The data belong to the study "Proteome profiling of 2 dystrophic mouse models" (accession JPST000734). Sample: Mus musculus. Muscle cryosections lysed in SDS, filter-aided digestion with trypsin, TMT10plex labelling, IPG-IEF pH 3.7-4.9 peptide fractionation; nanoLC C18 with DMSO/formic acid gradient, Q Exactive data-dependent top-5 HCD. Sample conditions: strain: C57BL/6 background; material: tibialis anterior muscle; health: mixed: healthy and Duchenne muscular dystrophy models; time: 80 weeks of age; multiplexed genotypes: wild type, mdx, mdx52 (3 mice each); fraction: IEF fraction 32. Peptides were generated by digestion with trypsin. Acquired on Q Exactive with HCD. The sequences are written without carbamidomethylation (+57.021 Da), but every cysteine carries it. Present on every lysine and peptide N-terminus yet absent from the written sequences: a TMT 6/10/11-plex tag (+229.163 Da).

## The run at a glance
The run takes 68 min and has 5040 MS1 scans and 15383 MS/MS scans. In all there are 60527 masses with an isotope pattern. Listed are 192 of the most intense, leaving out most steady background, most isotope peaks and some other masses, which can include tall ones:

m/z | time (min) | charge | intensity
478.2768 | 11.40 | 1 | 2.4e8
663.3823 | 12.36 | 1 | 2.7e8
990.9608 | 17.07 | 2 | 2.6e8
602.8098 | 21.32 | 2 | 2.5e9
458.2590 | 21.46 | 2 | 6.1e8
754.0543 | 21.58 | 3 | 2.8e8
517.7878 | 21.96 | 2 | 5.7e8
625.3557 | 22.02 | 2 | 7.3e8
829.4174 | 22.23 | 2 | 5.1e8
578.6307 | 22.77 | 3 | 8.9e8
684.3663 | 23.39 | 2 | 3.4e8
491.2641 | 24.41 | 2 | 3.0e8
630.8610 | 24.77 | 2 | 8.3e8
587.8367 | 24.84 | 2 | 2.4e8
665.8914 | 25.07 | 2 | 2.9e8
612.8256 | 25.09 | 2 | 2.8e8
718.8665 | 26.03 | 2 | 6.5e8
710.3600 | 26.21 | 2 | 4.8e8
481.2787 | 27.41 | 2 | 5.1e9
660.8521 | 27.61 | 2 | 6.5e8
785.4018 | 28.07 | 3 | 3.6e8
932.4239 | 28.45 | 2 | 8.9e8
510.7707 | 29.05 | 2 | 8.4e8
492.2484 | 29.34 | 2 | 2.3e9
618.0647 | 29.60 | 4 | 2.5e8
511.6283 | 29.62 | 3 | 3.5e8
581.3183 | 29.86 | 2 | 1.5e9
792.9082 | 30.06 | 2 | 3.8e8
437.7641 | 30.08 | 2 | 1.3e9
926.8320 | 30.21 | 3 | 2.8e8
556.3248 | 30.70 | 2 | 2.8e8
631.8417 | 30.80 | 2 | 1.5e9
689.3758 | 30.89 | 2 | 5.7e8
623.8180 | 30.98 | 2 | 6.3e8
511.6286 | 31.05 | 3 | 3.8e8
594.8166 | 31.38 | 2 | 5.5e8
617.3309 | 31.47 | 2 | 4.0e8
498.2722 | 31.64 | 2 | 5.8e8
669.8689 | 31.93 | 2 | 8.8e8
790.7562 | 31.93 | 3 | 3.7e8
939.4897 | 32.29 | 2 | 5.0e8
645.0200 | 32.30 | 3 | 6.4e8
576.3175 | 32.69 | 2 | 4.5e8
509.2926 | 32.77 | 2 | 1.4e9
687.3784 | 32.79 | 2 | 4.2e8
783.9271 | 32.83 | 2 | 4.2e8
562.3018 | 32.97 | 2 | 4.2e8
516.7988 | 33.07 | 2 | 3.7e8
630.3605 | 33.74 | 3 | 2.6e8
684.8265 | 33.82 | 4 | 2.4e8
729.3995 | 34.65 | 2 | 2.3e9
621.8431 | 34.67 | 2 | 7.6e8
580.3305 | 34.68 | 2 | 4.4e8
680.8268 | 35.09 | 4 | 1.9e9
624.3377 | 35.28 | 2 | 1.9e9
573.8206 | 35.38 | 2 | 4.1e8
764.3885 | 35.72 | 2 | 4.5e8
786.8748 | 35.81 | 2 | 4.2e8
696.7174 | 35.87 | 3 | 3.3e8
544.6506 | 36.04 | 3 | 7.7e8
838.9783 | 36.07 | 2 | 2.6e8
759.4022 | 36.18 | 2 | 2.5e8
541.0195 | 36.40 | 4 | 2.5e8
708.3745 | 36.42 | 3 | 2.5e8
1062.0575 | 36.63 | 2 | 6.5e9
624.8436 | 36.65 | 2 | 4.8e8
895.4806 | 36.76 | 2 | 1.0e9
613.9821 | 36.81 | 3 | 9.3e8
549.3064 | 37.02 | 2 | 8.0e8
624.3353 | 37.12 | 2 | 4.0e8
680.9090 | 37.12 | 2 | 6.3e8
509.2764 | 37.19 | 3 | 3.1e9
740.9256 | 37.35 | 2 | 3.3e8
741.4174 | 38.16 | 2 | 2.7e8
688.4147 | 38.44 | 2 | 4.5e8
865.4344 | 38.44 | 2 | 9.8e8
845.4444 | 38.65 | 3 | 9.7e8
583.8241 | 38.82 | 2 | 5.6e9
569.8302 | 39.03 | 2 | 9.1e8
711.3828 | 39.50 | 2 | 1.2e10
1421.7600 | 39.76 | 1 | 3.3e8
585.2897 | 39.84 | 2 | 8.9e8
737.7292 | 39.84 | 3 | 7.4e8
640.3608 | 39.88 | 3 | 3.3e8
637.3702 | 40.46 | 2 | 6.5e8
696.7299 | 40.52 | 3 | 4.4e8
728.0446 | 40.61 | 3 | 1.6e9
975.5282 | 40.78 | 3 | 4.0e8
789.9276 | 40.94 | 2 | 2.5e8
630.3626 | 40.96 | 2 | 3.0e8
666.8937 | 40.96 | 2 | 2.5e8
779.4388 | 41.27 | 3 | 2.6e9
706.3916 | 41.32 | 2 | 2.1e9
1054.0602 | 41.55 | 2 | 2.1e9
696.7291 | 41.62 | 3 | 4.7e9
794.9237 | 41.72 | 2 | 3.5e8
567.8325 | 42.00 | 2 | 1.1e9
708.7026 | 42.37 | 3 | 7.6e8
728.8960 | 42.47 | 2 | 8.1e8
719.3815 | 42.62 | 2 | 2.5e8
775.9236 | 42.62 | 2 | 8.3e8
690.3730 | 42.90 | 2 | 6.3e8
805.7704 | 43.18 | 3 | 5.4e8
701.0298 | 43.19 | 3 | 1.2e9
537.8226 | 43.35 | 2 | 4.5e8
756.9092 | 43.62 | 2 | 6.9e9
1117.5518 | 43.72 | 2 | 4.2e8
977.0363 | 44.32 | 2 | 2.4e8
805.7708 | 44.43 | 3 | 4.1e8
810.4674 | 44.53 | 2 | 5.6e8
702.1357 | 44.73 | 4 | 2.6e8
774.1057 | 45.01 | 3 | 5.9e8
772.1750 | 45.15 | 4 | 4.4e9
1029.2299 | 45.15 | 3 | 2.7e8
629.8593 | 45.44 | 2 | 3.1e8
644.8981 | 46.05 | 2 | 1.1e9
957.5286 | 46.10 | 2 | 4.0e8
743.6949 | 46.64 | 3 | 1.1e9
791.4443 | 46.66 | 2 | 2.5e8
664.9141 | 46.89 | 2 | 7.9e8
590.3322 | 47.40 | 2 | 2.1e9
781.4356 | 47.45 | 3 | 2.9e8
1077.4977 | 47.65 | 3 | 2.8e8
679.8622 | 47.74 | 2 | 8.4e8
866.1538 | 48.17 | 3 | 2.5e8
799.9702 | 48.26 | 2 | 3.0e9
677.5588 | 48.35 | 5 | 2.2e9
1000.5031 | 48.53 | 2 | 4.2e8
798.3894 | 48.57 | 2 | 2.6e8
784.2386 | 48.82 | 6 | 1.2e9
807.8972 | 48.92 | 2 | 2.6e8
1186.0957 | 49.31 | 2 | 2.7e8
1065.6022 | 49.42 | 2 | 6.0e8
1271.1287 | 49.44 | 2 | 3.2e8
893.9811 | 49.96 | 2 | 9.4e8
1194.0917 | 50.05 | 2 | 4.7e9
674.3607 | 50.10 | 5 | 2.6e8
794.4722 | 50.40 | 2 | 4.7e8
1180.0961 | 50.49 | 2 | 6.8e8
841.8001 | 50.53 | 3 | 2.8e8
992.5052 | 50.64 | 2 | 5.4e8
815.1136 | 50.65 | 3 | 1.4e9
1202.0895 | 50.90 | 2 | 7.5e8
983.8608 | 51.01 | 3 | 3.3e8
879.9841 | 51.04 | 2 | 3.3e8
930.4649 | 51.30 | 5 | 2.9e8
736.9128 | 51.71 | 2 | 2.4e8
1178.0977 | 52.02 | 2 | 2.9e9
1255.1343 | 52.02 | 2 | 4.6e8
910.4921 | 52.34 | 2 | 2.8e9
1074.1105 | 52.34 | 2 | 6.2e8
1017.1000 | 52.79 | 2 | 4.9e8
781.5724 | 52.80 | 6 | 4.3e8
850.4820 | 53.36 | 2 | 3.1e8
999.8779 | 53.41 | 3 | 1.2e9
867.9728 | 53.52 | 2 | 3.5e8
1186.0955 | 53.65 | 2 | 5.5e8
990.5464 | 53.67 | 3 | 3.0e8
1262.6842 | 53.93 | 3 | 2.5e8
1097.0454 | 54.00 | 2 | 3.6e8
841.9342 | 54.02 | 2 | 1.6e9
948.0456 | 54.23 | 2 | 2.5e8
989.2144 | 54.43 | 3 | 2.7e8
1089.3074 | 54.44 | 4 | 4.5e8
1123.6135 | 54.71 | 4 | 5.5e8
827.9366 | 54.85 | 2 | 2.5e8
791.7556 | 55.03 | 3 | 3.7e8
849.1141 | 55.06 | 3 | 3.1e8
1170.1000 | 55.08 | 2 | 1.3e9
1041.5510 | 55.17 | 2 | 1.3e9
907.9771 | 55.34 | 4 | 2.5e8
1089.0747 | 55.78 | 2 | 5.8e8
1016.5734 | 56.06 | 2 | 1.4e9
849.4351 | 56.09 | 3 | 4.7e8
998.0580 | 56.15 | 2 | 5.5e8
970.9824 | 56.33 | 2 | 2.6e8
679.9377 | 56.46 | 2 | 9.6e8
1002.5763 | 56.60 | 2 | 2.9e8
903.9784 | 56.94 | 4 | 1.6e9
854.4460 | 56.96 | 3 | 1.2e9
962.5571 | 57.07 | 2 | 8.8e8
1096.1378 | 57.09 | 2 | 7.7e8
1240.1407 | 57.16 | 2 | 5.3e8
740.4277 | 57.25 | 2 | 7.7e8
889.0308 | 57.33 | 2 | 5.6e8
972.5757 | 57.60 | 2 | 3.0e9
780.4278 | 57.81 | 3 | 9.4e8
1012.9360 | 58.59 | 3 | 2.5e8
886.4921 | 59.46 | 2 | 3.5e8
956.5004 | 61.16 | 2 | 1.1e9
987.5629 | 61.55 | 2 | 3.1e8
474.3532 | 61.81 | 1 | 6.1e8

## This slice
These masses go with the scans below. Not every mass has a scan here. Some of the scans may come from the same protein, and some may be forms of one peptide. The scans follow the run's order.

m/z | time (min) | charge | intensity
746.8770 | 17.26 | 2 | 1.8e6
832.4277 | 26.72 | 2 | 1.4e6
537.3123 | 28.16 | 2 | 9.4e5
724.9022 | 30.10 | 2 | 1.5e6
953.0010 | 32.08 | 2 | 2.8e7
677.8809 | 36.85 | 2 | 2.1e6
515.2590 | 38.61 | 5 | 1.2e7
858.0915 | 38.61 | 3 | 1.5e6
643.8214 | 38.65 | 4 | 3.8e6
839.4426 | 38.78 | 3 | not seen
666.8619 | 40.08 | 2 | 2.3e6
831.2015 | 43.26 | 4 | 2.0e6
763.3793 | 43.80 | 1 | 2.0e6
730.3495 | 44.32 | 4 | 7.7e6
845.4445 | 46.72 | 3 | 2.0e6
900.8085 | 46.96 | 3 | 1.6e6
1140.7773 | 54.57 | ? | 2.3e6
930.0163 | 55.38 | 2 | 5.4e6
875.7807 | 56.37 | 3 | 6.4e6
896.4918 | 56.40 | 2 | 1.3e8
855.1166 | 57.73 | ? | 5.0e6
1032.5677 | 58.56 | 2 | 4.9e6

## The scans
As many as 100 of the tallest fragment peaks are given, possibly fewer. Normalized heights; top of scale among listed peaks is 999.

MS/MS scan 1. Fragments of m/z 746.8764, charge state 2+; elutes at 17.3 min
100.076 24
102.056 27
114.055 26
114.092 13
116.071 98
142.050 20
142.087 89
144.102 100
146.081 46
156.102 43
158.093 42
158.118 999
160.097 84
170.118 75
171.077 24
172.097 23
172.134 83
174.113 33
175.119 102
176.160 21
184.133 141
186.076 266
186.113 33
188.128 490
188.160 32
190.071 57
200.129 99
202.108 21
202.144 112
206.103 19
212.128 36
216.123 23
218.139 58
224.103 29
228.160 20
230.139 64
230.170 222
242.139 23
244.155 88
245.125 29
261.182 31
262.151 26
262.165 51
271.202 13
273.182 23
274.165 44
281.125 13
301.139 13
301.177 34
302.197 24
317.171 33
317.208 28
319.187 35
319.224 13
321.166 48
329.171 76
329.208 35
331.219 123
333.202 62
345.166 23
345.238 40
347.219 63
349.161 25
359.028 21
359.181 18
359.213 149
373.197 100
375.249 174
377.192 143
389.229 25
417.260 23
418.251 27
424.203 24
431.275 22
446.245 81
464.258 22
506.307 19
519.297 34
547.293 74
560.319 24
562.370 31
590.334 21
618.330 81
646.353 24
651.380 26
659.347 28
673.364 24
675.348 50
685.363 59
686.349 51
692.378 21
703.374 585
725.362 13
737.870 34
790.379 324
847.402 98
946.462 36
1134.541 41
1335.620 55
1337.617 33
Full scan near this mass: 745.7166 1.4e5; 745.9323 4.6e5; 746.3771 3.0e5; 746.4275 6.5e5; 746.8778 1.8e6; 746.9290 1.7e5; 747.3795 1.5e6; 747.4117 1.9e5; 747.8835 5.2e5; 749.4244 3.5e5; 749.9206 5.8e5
Sequence: ESTAGDGPSTVSR, probability 99%
Source protein: Ubiquitin-associated protein 2 (Ubap2, Q91VX2)
Ions assigned:
y1	175.119
y2	262.151
y6	646.353
y7	703.374
y10	946.462
y12	1134.541
b1	359.213
b2	446.245
b3	547.293
b4	618.330
b5	675.348
b6	790.379
b7	847.402
y1-NH3	158.093
y2-NH3	245.125
y7-H2O	685.363
y7-NH3	686.349
a1	331.219
a2	418.251
a3	519.297
a4	590.334
precursor-H2O^2	737.870
imm. E	102.056
whole tag	230.170

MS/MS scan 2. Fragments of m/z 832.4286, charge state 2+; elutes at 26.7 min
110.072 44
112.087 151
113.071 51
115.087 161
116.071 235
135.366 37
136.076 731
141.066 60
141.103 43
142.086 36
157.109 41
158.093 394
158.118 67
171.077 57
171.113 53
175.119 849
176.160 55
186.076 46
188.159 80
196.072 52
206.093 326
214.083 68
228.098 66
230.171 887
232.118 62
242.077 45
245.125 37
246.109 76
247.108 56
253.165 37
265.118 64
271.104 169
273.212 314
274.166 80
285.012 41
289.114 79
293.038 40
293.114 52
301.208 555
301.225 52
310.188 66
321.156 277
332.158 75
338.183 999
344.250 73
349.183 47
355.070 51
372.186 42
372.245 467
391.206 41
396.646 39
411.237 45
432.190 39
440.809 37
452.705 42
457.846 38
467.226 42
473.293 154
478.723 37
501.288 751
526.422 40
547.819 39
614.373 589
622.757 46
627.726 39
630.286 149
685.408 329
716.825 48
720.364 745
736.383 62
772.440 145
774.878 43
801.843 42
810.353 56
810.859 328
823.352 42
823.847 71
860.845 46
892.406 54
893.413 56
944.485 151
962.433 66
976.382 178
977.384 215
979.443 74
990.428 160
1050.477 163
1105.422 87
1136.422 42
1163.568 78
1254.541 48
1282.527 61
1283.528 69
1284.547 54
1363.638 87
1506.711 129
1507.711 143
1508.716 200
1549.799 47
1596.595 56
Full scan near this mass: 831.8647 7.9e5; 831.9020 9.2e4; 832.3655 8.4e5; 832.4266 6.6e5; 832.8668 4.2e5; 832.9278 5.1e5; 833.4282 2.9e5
Sequence: AAELASGDSANVSSR, probability 99%
Source protein: Phosphatidylinositol 4,5-bisphosphate 3-kinase catalytic subunit beta isoform (Pik3cb, Q8BTI9)
Ions assigned:
y1	175.119
y3	349.183
y7	720.364
y9	892.406
y10	979.443
y11	1050.477
y12	1163.568
y14	1363.638
b1	301.208
b2	372.245
b3	501.288
b4	614.373
b5	685.408
b6	772.440
b8	944.485
y1-H2O	157.109
y1-NH3	158.093
y2-NH3	245.125
y3-NH3	332.158
a1	273.212
a2	344.250
a3	473.293
int(SANV)	372.186
imm. R-NH3	112.087
whole tag	230.171
y9 13C	893.413

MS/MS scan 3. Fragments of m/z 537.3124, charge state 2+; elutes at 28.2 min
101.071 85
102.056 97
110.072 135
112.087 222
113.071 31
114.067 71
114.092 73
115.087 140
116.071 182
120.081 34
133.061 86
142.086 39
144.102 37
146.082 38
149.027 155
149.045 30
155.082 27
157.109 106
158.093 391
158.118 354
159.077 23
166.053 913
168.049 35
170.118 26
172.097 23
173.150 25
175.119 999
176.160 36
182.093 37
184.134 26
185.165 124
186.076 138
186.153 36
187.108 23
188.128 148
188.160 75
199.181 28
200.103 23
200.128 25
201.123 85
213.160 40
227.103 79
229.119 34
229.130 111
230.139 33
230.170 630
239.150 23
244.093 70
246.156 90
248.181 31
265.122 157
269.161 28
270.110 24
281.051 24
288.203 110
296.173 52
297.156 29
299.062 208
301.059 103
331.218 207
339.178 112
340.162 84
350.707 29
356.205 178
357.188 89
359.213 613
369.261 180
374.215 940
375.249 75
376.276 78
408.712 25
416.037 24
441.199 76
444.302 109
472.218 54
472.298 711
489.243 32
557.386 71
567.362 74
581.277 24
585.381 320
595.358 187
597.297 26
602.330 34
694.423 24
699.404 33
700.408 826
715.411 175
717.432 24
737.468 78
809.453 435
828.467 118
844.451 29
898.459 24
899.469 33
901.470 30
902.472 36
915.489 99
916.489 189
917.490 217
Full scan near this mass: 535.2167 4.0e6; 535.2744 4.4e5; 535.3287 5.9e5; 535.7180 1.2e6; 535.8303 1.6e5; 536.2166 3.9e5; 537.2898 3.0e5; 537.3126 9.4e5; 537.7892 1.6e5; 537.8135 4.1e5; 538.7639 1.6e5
Sequence: unidentified

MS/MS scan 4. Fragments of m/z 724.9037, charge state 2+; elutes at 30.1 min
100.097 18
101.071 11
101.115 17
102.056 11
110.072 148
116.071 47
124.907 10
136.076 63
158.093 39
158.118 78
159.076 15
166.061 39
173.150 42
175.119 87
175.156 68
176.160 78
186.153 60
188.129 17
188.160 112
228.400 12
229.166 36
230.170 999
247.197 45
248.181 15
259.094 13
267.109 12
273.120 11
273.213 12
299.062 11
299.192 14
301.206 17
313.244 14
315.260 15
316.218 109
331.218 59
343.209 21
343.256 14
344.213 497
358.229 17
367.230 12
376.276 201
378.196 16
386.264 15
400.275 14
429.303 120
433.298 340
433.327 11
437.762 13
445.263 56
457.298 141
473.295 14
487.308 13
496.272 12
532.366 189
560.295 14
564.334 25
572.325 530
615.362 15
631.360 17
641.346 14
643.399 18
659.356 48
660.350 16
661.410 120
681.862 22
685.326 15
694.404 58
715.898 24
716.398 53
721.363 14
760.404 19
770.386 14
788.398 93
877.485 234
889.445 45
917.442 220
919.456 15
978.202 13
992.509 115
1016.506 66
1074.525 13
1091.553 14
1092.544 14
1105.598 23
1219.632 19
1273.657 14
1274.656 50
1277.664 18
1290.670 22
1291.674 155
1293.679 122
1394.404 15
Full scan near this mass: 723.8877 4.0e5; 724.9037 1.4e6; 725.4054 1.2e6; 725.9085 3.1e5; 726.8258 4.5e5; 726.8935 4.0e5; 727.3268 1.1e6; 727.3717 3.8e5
Sequence: NIDSEEVGK, probability 99%
Source protein: Collagen alpha-3(VI) chain (Col6a3, E9PWQ3)
Ions assigned:
y1	376.276
y2	433.298
y3	532.366
y4	661.410
y6	877.485
y7	992.509
y8	1105.598
b1	344.213
b2	457.298
b3	572.325
b4	659.356
b5	788.398
b6	917.442
b7	1016.506
y4-H2O	643.399
b4-H2O	641.346
b5-H2O	770.386
a1	316.218
a2	429.303
a4	631.360
a5	760.404
a6	889.445
precursor-H2O^2	715.898
precursor-NH3^2	716.398
int(EE)	259.094
imm. E	102.056
whole tag	230.170

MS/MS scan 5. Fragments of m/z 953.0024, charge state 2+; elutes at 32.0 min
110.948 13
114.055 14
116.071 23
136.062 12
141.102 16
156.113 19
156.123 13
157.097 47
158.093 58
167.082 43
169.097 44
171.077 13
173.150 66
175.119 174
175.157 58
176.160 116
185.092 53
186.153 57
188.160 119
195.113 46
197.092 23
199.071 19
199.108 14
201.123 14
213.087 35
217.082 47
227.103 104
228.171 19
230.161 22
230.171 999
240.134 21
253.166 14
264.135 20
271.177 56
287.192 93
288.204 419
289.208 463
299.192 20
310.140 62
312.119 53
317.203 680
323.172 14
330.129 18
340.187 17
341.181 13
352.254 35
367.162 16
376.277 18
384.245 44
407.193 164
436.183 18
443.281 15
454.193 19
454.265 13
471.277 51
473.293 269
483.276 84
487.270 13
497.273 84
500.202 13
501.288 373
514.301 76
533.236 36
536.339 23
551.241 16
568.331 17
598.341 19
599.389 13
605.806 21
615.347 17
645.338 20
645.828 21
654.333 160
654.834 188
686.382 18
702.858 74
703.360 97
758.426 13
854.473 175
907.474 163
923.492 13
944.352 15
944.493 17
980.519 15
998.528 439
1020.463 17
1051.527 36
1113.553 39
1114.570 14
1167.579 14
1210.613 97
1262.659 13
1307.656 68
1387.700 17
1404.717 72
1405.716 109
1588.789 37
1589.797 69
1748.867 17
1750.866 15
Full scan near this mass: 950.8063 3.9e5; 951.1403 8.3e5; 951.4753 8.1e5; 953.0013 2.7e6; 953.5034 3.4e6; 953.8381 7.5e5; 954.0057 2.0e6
Sequence: SPSPPPDGSPAATPEIR, probability 99%
Source protein: Myc box-dependent-interacting protein 1 (Bin1, O08539)
Ions assigned:
y1	175.119
y2	288.204
y4	514.301
y5	615.347
y6	686.382
y8	854.473
y10	998.528
y11	1113.553
y12	1210.613
y12^2	605.806
y13	1307.656
y13^2	654.333
y14	1404.717
y14^2	702.858
y16	1588.789
b1	317.203
b3	501.288
b4	598.341
b7	907.474
b9	1051.527
y1-NH3	158.093
y2-NH3	271.177
y4-NH3	497.273
y9-H2O	923.492
y10-H2O	980.519
b3-H2O	483.276
a1	289.208
a3	473.293
precursor-NH3^2	944.493
int(PA-CO)	141.102
int(PS-CO)	157.097
int(PS-H2O)	167.082
int(PA)	169.097
int(PS)	185.092
int(PP)	195.113
int(TP)	199.108
int(PD)	213.087
int(PE)	227.103
int(PAA)	240.134
int(PPD)	310.140
int(PEI)	340.187
int(PAAT)	341.181
int(PPDG)	367.162
int(PPPD)	407.193
int(PPDGS)	454.193
whole tag	230.171
y13^2 13C	654.834
y14^2 13C	703.360
y14 13C	1405.716
y16 13C	1589.797

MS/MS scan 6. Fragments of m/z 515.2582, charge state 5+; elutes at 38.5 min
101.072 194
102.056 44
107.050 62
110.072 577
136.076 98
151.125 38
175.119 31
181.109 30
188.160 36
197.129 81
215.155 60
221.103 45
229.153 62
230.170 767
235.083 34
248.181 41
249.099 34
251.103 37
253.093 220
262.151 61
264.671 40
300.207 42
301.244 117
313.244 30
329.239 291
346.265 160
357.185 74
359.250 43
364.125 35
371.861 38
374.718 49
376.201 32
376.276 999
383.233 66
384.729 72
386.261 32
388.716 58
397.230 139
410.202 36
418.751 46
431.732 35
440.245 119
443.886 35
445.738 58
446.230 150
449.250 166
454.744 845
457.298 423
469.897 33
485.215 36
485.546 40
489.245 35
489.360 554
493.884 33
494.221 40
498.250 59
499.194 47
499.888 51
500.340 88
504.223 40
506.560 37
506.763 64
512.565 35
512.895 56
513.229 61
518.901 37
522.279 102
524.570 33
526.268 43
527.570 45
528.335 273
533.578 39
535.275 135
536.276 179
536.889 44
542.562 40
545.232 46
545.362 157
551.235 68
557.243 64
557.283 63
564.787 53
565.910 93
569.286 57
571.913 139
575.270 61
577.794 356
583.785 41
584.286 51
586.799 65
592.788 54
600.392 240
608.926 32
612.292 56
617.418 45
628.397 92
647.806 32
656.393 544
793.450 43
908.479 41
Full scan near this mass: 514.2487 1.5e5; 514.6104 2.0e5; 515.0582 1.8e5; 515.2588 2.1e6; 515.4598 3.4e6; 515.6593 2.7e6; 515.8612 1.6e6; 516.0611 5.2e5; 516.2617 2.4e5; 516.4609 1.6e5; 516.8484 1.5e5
Sequence: VQAQHDYTATDTDELQLK, carrying a calcium ion in place of two protons (+37.947 Da) at an undetermined site, probability 90%
Source protein: Myc box-dependent-interacting protein 1 (Bin1, O08539)
Ions assigned:
y1	376.276
y2	489.360
y3	617.418
y5^2	449.250
y6^2	506.763
y7^2	557.283
b1	329.239
b2	457.298
b3	528.335
b4	656.393
b5	793.450
b5^2	397.230
b6	908.479
b6^2	454.744
b7^2	536.276
b8^2	586.799
y1-NH3	359.250
y3-NH3	600.392
y5-H2O^2	440.245
y6-NH3^2	498.250
b5-NH3^2	388.716
b6-H2O^2	445.738
b6-NH3^2	446.230
b8-H2O^2	577.794
a1	301.244
a3	500.340
a4	628.397
int(HD)	253.093
imm. Q	101.072
imm. H	110.072
imm. Y	136.076
whole tag	230.170

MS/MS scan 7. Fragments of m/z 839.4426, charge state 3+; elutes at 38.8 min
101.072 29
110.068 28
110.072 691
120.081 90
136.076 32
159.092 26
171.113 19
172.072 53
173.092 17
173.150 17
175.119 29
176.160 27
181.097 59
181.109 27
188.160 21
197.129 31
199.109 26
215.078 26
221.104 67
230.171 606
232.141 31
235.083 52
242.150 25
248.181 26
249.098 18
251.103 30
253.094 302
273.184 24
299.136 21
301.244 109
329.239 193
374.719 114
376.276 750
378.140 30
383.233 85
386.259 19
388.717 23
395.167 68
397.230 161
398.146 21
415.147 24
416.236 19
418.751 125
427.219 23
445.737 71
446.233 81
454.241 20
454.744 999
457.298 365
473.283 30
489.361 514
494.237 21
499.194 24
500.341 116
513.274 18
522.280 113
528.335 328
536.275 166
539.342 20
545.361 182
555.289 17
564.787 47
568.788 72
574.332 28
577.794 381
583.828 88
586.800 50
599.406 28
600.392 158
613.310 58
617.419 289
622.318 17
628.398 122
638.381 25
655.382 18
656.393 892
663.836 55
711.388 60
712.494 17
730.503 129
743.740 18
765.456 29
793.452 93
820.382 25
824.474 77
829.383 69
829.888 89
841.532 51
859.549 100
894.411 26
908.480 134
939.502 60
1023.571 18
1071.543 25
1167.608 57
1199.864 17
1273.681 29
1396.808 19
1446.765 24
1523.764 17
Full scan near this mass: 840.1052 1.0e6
Sequence: VQAQHDYTAT(-18.01)DTDELQLK, probability 40%; VQAQHDYT(-18.01)ATDTDELQLK, probability 20%; VQAQHDYTATD(-18.01)TDELQLK, probability 15%; VQAQHDYTATDTD(-18.01)ELQLK, probability 10%; something unlisted, probability 15%
The peaks do not settle the modification site.
Source protein: Myc box-dependent-interacting protein 1 (Bin1, O08539)
Ions assigned under the best match:
y1	376.276
y2	489.361
y3	617.419
y4	730.503
y5	859.549
y9	1273.681
b1	329.239
b2	457.298
b3	528.335
b4	656.393
b5	793.452
b5^2	397.230
b6	908.480
b6^2	454.744
b7	1071.543
b7^2	536.275
b8^2	586.800
b9^2	622.318
b10^2	663.836
b13^2	829.383
y3-H2O	599.406
y3-NH3	600.392
y4-H2O	712.494
y5-H2O	841.532
b4-H2O	638.381
b5-NH3^2	388.717
b6-H2O^2	445.737
b6-NH3^2	446.233
b8-H2O^2	577.794
b9-H2O^2	613.310
b13-H2O^2	820.382
a1	301.244
a3	500.341
a4	628.398
a5	765.456
int(TA)	173.092
int(LQ)	242.150
int(HD)	253.094
int(T(-18.01)DTD)	415.147
imm. Q	101.072
imm. H	110.072
imm. Y	136.076
whole tag	230.171
b13^2 13C	829.888

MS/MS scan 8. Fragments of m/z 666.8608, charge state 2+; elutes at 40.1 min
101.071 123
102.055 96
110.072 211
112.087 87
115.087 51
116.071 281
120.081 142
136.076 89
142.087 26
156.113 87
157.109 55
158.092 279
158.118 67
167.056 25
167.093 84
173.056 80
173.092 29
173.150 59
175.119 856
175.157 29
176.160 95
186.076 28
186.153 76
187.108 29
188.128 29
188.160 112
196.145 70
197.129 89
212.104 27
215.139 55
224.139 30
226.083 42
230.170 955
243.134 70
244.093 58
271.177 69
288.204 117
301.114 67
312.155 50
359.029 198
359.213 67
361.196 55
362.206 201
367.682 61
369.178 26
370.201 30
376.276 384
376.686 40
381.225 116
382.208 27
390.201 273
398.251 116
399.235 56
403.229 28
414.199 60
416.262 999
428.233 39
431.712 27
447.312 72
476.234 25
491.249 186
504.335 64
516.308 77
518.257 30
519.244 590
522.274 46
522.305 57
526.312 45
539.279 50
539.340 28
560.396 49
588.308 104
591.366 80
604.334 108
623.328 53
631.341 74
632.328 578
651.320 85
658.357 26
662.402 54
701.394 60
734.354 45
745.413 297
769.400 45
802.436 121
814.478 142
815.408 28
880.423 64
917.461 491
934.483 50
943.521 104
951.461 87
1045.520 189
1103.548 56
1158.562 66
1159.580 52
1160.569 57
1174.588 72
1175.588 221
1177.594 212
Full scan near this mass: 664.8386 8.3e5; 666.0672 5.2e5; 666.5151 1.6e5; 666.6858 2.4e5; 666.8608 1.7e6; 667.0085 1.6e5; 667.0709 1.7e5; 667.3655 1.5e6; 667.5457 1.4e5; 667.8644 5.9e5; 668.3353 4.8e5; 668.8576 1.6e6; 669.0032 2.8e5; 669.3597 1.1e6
Sequence: CELLGDQLR, probability 99%
Source protein: Ankyrin repeat domain-containing protein 9 (Ankrd9, Q8BH83)
Ions assigned:
y1	175.119
y2	288.204
y3	416.262
y5	588.308
y6	701.394
y7	814.478
y8	943.521
b1	390.201
b2	519.244
b3	632.328
b4	745.413
b5	802.436
b6	917.461
b7	1045.520
y1-H2O	157.109
y1-NH3	158.092
y2-NH3	271.177
y3-H2O	398.251
y3-NH3	399.235
a1	362.206
a2	491.249
a3	604.334
int(GD)	173.056
int(EL-CO)	215.139
int(EL)	243.134
int(DQ)	244.093
int(GDQ)	301.114
int(LGDQ)	414.199
imm. Q	101.071
imm. E	102.055
imm. R-NH3	112.087
whole tag	230.170

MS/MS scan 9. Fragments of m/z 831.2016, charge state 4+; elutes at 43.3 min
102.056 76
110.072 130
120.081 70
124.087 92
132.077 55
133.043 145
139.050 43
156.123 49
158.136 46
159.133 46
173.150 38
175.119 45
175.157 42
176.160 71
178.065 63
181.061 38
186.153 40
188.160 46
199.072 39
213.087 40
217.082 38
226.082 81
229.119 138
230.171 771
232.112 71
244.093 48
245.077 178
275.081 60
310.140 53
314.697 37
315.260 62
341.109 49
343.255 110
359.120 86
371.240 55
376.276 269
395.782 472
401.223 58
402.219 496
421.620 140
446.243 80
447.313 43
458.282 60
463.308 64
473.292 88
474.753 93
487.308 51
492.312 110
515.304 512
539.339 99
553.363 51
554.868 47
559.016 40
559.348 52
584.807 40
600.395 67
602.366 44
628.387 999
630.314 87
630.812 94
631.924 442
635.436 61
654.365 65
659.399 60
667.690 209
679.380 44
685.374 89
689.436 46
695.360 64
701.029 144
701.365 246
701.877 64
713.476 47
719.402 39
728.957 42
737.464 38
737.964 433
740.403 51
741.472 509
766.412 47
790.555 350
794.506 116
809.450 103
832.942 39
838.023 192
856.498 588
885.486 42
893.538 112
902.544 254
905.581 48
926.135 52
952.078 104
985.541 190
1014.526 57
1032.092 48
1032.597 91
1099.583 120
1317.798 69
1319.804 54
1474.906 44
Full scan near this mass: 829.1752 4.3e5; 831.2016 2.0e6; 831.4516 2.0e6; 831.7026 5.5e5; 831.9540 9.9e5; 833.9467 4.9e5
Sequence: GDILLDENCCVESLPDKDGKK, probability 99%
Source protein: Switch-associated protein 70 (Swap70, Q6A028)
Ions assigned:
y1	376.276
y3	790.555
y3^2	395.782
y4	905.581
y5^2	631.924
y5^3	421.620
y6^2	689.436
y7^2	737.964
y7^3	492.312
y8^2	794.506
y9^2	838.023
y9^3	559.016
y10^2	902.544
y11^2	952.078
y12^2	1032.092
b2	402.219
b3	515.304
b4	628.387
b5	741.472
b6	856.498
b7	985.541
b8	1099.583
y7-H2O^2	728.957
y10-H2O^2	893.538
a3	487.308
a4	600.395
a5	713.476
int(ES-H2O)	199.072
int(PD)	213.087
int(ES)	217.082
int(EN-H2O)	226.082
int(DI)	229.119
int(EN)	244.093
int(DE)	245.077
int(NC)	275.081
int(DEN-H2O)	341.109
int(DEN)	359.120
int(DK)	473.292
int(PDKD)	685.374
imm. E	102.056
imm. C(cam)	133.043
whole tag	230.171
y9^3 13C	559.348
y12^2 13C	1032.597

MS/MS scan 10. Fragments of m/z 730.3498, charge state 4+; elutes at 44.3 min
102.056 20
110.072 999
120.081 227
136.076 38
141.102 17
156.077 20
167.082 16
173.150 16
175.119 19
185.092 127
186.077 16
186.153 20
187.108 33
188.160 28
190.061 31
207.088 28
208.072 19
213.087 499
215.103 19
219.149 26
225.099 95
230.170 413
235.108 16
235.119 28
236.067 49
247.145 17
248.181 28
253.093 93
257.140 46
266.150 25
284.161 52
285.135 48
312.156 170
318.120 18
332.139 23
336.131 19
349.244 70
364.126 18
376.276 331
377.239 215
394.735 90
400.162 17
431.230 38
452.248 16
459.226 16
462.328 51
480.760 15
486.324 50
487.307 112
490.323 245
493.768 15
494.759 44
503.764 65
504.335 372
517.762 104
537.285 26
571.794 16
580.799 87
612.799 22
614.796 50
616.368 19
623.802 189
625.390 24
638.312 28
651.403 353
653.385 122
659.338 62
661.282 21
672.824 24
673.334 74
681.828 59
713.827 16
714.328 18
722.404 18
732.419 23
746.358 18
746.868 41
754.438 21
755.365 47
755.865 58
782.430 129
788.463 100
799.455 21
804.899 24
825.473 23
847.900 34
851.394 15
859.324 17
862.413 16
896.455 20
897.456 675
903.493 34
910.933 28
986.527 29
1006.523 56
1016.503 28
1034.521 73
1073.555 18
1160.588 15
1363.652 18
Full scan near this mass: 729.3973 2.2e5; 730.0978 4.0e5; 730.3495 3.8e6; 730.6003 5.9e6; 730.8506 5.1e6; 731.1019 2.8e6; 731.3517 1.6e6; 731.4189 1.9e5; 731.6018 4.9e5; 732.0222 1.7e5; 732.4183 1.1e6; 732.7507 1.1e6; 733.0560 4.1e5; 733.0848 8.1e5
Sequence: FIYEN(+0.98)HPDVFSDSSM(+15.99)DHFQK, probability 99%
Source protein: Myozenin-1 (Myoz1, Q9JK37)
Ions assigned:
y1	376.276
y2	504.335
y3	651.403
y4	788.463
y4^2	394.735
y5	903.493
y5^2	452.248
y8^2	612.799
y10^2	713.827
b1	377.239
b2	490.323
b3	653.385
b4	782.430
b5	897.456
b6	1034.521
b6^2	517.762
b8^2	623.802
b9^2	673.334
b10^2	746.868
b12^2	847.900
y2-H2O	486.324
y2-NH3	487.307
y6-CH4SO	986.527
y7-CH4SO	1073.555
y8-CH4SO	1160.588
y8-CH4SO^2	580.799
y10-CH4SO^2	681.828
b6-H2O	1016.503
b8-H2O^2	614.796
a1	349.244
a2	462.328
a3	625.390
a4	754.438
a6	1006.523
int(PD-CO)	185.092
int(DV-CO)	187.108
int(PD)	213.087
int(DV)	215.103
int(VF-CO)	219.149
int(N(+0.98)H-CO)	225.099
int(FS)	235.108
int(HP)	235.119
int(VF)	247.145
int(N(+0.98)H)	253.093
int(HF-CO)	257.140
int(HF)	285.135
int(PDV)	312.156
int(DHF)	400.162
int(PDVF)	459.226
int(PDVFSD)	661.282
imm. E	102.056
imm. H	110.072
imm. F	120.081
imm. Y	136.076
whole tag	230.170
y10^2 13C	714.328

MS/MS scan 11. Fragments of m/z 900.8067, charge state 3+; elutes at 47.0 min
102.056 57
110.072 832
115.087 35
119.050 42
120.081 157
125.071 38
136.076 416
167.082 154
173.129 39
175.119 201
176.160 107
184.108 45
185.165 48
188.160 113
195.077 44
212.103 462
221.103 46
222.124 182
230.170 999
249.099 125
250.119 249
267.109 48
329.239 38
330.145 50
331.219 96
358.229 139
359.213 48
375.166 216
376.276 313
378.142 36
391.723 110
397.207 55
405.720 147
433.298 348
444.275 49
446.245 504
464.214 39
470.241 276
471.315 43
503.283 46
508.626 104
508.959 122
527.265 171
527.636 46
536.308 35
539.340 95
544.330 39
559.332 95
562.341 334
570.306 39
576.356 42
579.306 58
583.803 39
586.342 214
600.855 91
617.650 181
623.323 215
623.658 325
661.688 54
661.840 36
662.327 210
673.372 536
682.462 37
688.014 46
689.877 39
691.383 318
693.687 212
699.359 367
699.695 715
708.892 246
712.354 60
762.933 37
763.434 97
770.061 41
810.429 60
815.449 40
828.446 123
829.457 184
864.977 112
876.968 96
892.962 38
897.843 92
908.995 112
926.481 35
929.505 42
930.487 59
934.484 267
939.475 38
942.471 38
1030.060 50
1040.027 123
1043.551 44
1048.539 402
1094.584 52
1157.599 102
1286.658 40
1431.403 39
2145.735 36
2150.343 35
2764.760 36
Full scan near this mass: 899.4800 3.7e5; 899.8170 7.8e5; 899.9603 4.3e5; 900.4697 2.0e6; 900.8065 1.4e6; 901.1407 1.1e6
Sequence: TDLNHENLKGGDDLDPNYVL, probability 99%
Source protein: Creatine kinase M-type (Ckm, P07310)
Ions assigned:
b1	331.219
b2	446.245
b3	559.332
b4	673.372
b5	810.429
b5^2	405.720
b6	939.475
b6^2	470.241
b7^2	527.265
b8^2	583.803
b12^2	876.968
b13^2	934.484
b15^2	1048.539
b5-NH3^2	397.207
b15-NH3^2	1040.027
int(PNY)	375.166
imm. E	102.056
imm. H	110.072
imm. Y	136.076
whole tag	230.170

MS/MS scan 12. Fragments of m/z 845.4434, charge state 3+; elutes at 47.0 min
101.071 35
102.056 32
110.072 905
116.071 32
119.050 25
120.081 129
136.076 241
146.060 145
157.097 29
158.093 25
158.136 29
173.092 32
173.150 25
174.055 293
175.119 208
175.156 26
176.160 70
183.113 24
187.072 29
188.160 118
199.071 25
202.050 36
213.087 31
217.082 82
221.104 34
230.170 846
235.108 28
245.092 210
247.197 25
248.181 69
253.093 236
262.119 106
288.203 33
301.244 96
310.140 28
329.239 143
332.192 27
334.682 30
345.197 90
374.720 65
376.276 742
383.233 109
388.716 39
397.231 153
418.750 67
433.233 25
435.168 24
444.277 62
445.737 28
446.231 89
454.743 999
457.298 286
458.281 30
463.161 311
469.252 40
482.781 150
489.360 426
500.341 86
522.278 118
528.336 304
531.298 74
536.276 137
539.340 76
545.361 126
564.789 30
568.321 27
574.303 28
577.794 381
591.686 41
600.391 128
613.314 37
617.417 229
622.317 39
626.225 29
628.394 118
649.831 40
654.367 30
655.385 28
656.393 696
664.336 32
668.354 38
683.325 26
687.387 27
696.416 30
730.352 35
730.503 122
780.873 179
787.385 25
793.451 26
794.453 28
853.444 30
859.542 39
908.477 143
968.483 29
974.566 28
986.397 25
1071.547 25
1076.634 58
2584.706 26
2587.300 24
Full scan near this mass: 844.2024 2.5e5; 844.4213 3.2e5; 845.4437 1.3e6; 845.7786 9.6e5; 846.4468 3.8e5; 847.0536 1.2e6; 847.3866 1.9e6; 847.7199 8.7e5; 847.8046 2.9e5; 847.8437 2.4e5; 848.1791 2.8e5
Relative to scan 6, this peptide measures about 37.95 Da lighter. Shared peaks include scan 6's b5, b5^2, b6, b6^2, b7^2, y1, y2 and y3.
Sequence: VQAQHDYTATDTDELQLK, probability 99%
Source protein: Myc box-dependent-interacting protein 1 (Bin1, O08539)
Ions assigned:
y1	376.276
y2	489.360
y3	617.417
y4	730.503
y5	859.542
y6	974.566
b1	329.239
b2	457.298
b3	528.336
b4	656.393
b5	793.451
b5^2	397.231
b6	908.477
b6^2	454.743
b7	1071.547
b7^2	536.276
b9^2	622.317
b11^2	730.352
b12^2	780.873
y3-NH3	600.391
b5-NH3^2	388.716
b6-H2O^2	445.737
b6-NH3^2	446.231
b8-H2O^2	577.794
b9-H2O^2	613.314
b10-NH3^2	664.336
a1	301.244
a3	500.341
a4	628.394
int(TA)	173.092
int(TD-H2O)	199.071
int(TD)	217.082
int(HD)	253.093
imm. Q	101.071
imm. E	102.056
imm. H	110.072
imm. Y	136.076
whole tag	230.170

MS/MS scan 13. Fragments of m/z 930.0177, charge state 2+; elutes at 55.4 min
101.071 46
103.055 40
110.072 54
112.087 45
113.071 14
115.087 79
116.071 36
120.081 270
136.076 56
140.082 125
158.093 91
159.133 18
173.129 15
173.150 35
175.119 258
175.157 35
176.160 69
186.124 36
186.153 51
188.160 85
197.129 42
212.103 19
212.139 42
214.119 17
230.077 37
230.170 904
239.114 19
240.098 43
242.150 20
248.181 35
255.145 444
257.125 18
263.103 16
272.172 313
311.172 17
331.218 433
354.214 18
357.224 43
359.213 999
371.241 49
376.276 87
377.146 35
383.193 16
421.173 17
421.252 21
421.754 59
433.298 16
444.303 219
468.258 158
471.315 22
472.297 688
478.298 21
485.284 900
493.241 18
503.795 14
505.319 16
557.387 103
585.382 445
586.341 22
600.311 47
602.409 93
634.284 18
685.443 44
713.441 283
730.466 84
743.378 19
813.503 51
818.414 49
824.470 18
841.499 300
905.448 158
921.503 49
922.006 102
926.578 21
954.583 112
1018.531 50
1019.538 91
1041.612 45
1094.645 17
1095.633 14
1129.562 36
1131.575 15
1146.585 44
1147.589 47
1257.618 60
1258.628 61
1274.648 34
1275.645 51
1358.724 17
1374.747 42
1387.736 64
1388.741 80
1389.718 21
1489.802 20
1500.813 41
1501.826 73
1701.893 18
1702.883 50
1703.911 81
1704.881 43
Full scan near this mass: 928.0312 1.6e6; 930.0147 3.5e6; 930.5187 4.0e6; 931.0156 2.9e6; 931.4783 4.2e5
Sequence: ELLQQISAFDNVPR, probability 99%
Source protein: Cell growth-regulating nucleolar protein (Lyar, Q08288)
Ions assigned:
y1	175.119
y2	272.172
y3	371.241
y4	485.284
y5	600.311
y7	818.414
y8	905.448
y9	1018.531
y10	1146.585
y11	1274.648
y12	1387.736
y13	1500.813
b1	359.213
b2	472.297
b3	585.382
b4	713.441
b5	841.499
b6	954.583
b7	1041.612
b10	1374.747
y1-NH3	158.093
y2-NH3	255.145
y3-NH3	354.214
y4-NH3	468.258
y10-NH3	1129.562
y11-NH3	1257.618
b5-NH3	824.470
b8-H2O	1094.645
b8-NH3	1095.633
a1	331.218
a2	444.303
a3	557.387
a4	685.443
a5	813.503
precursor-NH3^2	921.503
int(NV-CO)	186.124
int(VP)	197.129
int(NV)	214.119
int(DN)	230.077
int(LQ)	242.150
int(QQ)	257.125
int(FD)	263.103
int(NVP)	311.172
int(FDN)	377.146
int(SAFD)	421.173
imm. Q	101.071
imm. R-NH3	112.087
imm. F	120.081
whole tag	230.170
precursor-NH3^2 13C	922.006
y10 13C	1147.589
y11-NH3 13C	1258.628
y11 13C	1275.645
y12 13C	1388.741
y13 13C	1501.826

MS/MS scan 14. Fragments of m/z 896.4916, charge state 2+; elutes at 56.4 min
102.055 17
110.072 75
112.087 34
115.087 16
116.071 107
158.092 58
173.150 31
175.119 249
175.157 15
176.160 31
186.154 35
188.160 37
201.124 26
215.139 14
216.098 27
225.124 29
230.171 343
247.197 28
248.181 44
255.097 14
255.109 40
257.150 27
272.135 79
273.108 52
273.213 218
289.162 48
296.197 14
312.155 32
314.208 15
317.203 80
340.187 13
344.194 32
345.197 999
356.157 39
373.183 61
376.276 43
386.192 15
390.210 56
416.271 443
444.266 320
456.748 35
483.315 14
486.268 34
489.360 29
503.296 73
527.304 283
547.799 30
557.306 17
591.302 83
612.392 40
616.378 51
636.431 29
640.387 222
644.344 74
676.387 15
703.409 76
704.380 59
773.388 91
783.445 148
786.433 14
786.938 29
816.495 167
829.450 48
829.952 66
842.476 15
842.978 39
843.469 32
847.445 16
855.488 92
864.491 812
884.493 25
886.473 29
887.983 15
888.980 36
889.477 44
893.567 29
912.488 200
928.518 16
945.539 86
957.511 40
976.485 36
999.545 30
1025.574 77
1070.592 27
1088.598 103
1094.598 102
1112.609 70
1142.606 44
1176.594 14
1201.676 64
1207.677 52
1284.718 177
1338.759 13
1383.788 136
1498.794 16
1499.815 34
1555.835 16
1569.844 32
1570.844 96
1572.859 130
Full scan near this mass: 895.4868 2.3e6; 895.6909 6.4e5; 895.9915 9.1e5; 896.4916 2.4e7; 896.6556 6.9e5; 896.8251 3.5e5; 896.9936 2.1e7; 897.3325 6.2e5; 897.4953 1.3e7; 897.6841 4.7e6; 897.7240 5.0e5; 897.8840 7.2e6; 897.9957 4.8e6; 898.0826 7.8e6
Sequence: DVM(+15.99)LE(+14.02)ELSLLTNR, probability 90%
Source protein: Myozenin-1 (Myoz1, Q9JK37)
Ions assigned:
y1	175.119
y2	289.162
y3	390.210
y4	503.296
y5	616.378
y6	703.409
y7	816.495
y8	945.539
y9	1088.598
y10	1201.676
b1	345.197
b2	444.266
b3	591.302
b4	704.380
b5	847.445
b6	976.485
b8	1176.594
y1-NH3	158.092
y2-NH3	272.135
y3-NH3	373.183
y4-NH3	486.268
y8-NH3	928.518
y9-H2O	1070.592
y11-CH4SO	1284.718
y12-CH4SO	1383.788
b3-CH4SO	527.304
b4-CH4SO	640.387
b5-CH4SO	783.445
b6-CH4SO	912.488
b7-CH4SO	1025.574
b8-CH4SO	1112.609
a1	317.203
a2	416.271
a4	676.387
precursor-CH4SO^2	864.491
precursor-NH3^2	887.983
int(LSL-H2O)	296.197
int(LSL)	314.208
int(LE(+14.02)E)	386.192
imm. E	102.055
imm. R-NH3	112.087
whole tag	230.171

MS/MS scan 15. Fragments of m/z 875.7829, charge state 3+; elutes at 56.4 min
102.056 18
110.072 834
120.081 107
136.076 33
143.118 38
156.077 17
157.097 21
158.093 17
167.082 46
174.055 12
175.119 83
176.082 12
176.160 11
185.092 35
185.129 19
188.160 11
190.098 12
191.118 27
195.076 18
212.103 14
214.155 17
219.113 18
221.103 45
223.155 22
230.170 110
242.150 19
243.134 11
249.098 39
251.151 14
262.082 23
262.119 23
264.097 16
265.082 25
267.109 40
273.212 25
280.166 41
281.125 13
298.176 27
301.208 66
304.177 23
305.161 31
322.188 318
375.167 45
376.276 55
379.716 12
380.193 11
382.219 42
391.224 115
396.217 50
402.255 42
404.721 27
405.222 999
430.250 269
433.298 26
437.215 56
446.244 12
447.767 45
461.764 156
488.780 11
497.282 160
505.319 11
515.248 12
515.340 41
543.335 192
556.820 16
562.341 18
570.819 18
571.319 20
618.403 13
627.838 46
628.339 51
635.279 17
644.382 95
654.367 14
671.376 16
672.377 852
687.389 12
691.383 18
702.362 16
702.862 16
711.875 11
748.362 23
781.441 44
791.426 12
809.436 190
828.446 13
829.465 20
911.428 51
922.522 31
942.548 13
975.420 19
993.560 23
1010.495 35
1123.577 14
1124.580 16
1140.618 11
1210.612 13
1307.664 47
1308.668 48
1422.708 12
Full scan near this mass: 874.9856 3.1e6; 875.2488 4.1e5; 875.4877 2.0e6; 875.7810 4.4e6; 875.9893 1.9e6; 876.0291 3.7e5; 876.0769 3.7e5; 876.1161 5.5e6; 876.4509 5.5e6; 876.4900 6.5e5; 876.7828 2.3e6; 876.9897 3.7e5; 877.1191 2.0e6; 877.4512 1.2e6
Sequence: AELEHIAFNPSLVYLM(+15.99)DDFR, probability 99%
Source protein: Collagen alpha-3(VI) chain (Col6a3, E9PWQ3)
Ions assigned:
y1	175.119
y2	322.188
y3	437.215
y3^2	219.113
y7	975.420
b1	301.208
b2	430.250
b3	543.335
b4	672.377
b5	809.436
b5^2	405.222
b6	922.522
b6^2	461.764
b7	993.560
b7^2	497.282
b8	1140.618
b8^2	570.819
b9^2	627.838
y1-NH3	158.093
y2-H2O	304.177
y2-NH3	305.161
y5-CH4SO	635.279
y6-CH4SO	748.362
y7-CH4SO	911.428
y8-CH4SO	1010.495
y9-CH4SO	1123.577
y10-CH4SO	1210.612
y11-CH4SO	1307.664
b4-H2O	654.367
b5-H2O	791.426
b5-H2O^2	396.217
a1	273.212
a2	402.255
a3	515.340
a4	644.382
a5	781.441
int(PS-CO)	157.097
int(PS-H2O)	167.082
int(PS)	185.092
int(IA)	185.129
int(NP)	212.103
int(HI-CO)	223.155
int(EL)	243.134
int(EH-H2O)	249.098
int(HI)	251.151
int(FN)	262.119
int(EH)	267.109
int(PSL-H2O)	280.166
int(PSL)	298.176
int(LEH)	380.193
imm. E	102.056
imm. H	110.072
imm. F	120.081
imm. Y	136.076
whole tag	230.170
b8^2 13C	571.319
b9^2 13C	628.339
y9-CH4SO 13C	1124.580
y11-CH4SO 13C	1308.668

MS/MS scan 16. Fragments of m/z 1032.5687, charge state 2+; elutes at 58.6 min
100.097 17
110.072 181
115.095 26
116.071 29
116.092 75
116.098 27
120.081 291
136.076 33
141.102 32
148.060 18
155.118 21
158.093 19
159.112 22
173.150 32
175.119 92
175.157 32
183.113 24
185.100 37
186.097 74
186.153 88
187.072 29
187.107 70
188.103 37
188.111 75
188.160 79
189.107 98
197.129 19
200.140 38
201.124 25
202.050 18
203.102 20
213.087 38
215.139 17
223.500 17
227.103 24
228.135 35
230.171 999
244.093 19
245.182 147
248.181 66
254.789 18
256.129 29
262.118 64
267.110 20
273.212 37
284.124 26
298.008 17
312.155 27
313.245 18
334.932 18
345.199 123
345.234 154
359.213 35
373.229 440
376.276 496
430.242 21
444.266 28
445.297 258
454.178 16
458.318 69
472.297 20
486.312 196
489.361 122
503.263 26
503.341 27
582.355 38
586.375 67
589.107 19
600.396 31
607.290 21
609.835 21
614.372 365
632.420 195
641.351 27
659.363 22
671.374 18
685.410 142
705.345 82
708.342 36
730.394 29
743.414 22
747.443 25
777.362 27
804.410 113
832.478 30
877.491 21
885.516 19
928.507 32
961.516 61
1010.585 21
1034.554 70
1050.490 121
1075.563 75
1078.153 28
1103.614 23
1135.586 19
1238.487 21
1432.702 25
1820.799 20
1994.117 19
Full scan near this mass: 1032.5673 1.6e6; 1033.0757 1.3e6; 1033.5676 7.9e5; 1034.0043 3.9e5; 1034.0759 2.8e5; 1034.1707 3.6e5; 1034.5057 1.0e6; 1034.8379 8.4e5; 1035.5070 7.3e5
Sequence: E(+14.02)LQAFENIEDE(+14.02)IK, probability 90%
Source protein: Calsequestrin-1 (Casq1, O09165)
Ions assigned:
y1	376.276
y2	489.361
y3	632.420
y4	747.443
y7	1103.614
b1	373.229
b2	486.312
b3	614.372
b4	685.410
b5	832.478
b6	961.516
b7	1075.563
b10	1432.702
a1	345.234
a2	458.318
a3	586.375
imm. F	120.081
whole tag	230.171

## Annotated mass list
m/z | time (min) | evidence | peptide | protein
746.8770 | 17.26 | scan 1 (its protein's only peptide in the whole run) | ESTAGDGPSTVSR | Ubap2 (rests on one peptide)
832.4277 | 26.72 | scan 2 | AAELASGDSANVSSR | Pik3cb
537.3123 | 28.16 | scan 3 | unknown | -
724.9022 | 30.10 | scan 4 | NIDSEEVGK | Col6a3
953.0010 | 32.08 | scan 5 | SPSPPPDGSPAATPEIR | Bin1
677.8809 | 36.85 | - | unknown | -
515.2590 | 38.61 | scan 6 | VQAQHDYTATDTDELQLK, carrying a calcium ion in place of two protons (+37.947 Da) at an undetermined site | Bin1
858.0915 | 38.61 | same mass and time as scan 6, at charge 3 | VQAQHDYTATDTDELQLK with a calcium ion in place of two protons (+37.947 Da); the site is not settled | Bin1
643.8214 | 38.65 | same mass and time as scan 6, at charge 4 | VQAQHDYTATDTDELQLK plus a calcium ion in place of two protons (+37.947 Da), site not determined | Bin1
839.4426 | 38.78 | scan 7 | VQAQHDYTAT(-18.01)DTDELQLK (site uncertain) | Bin1
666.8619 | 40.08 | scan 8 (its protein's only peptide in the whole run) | CELLGDQLR | Ankrd9 (rests on one peptide)
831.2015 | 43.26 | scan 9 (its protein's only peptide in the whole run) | GDILLDENCCVESLPDKDGKK | Swap70 (rests on one peptide)
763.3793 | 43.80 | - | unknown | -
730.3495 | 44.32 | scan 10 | FIYEN(+0.98)HPDVFSDSSM(+15.99)DHFQK | Myoz1
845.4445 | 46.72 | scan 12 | VQAQHDYTATDTDELQLK | Bin1
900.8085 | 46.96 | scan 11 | TDLNHENLKGGDDLDPNYVL | Ckm
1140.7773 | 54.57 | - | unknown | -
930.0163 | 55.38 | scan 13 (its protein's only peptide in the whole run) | ELLQQISAFDNVPR | Lyar (rests on one peptide)
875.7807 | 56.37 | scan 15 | AELEHIAFNPSLVYLM(+15.99)DDFR | Col6a3
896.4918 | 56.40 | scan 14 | DVM(+15.99)LE(+14.02)ELSLLTNR | Myoz1
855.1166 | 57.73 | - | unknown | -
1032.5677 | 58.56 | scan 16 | E(+14.02)LQAFENIEDE(+14.02)IK | Casq1

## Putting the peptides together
- Scans 4 and 15: 2 peptides of Collagen alpha-3(VI) chain (Col6a3, E9PWQ3). These scans cover residues 783-802 and 1777-1785 of its 3284 residues.
- Scans 5, 6, 7 and 12: 2 peptides of Myc box-dependent-interacting protein 1 (Bin1, O08539). These scans cover residues 296-312 and 520-537 of its 588 residues.
- Scans 10 and 14: 2 peptides of Myozenin-1 (Myoz1, Q9JK37). These scans cover residues 43-55 and 70-89 of its 296 residues.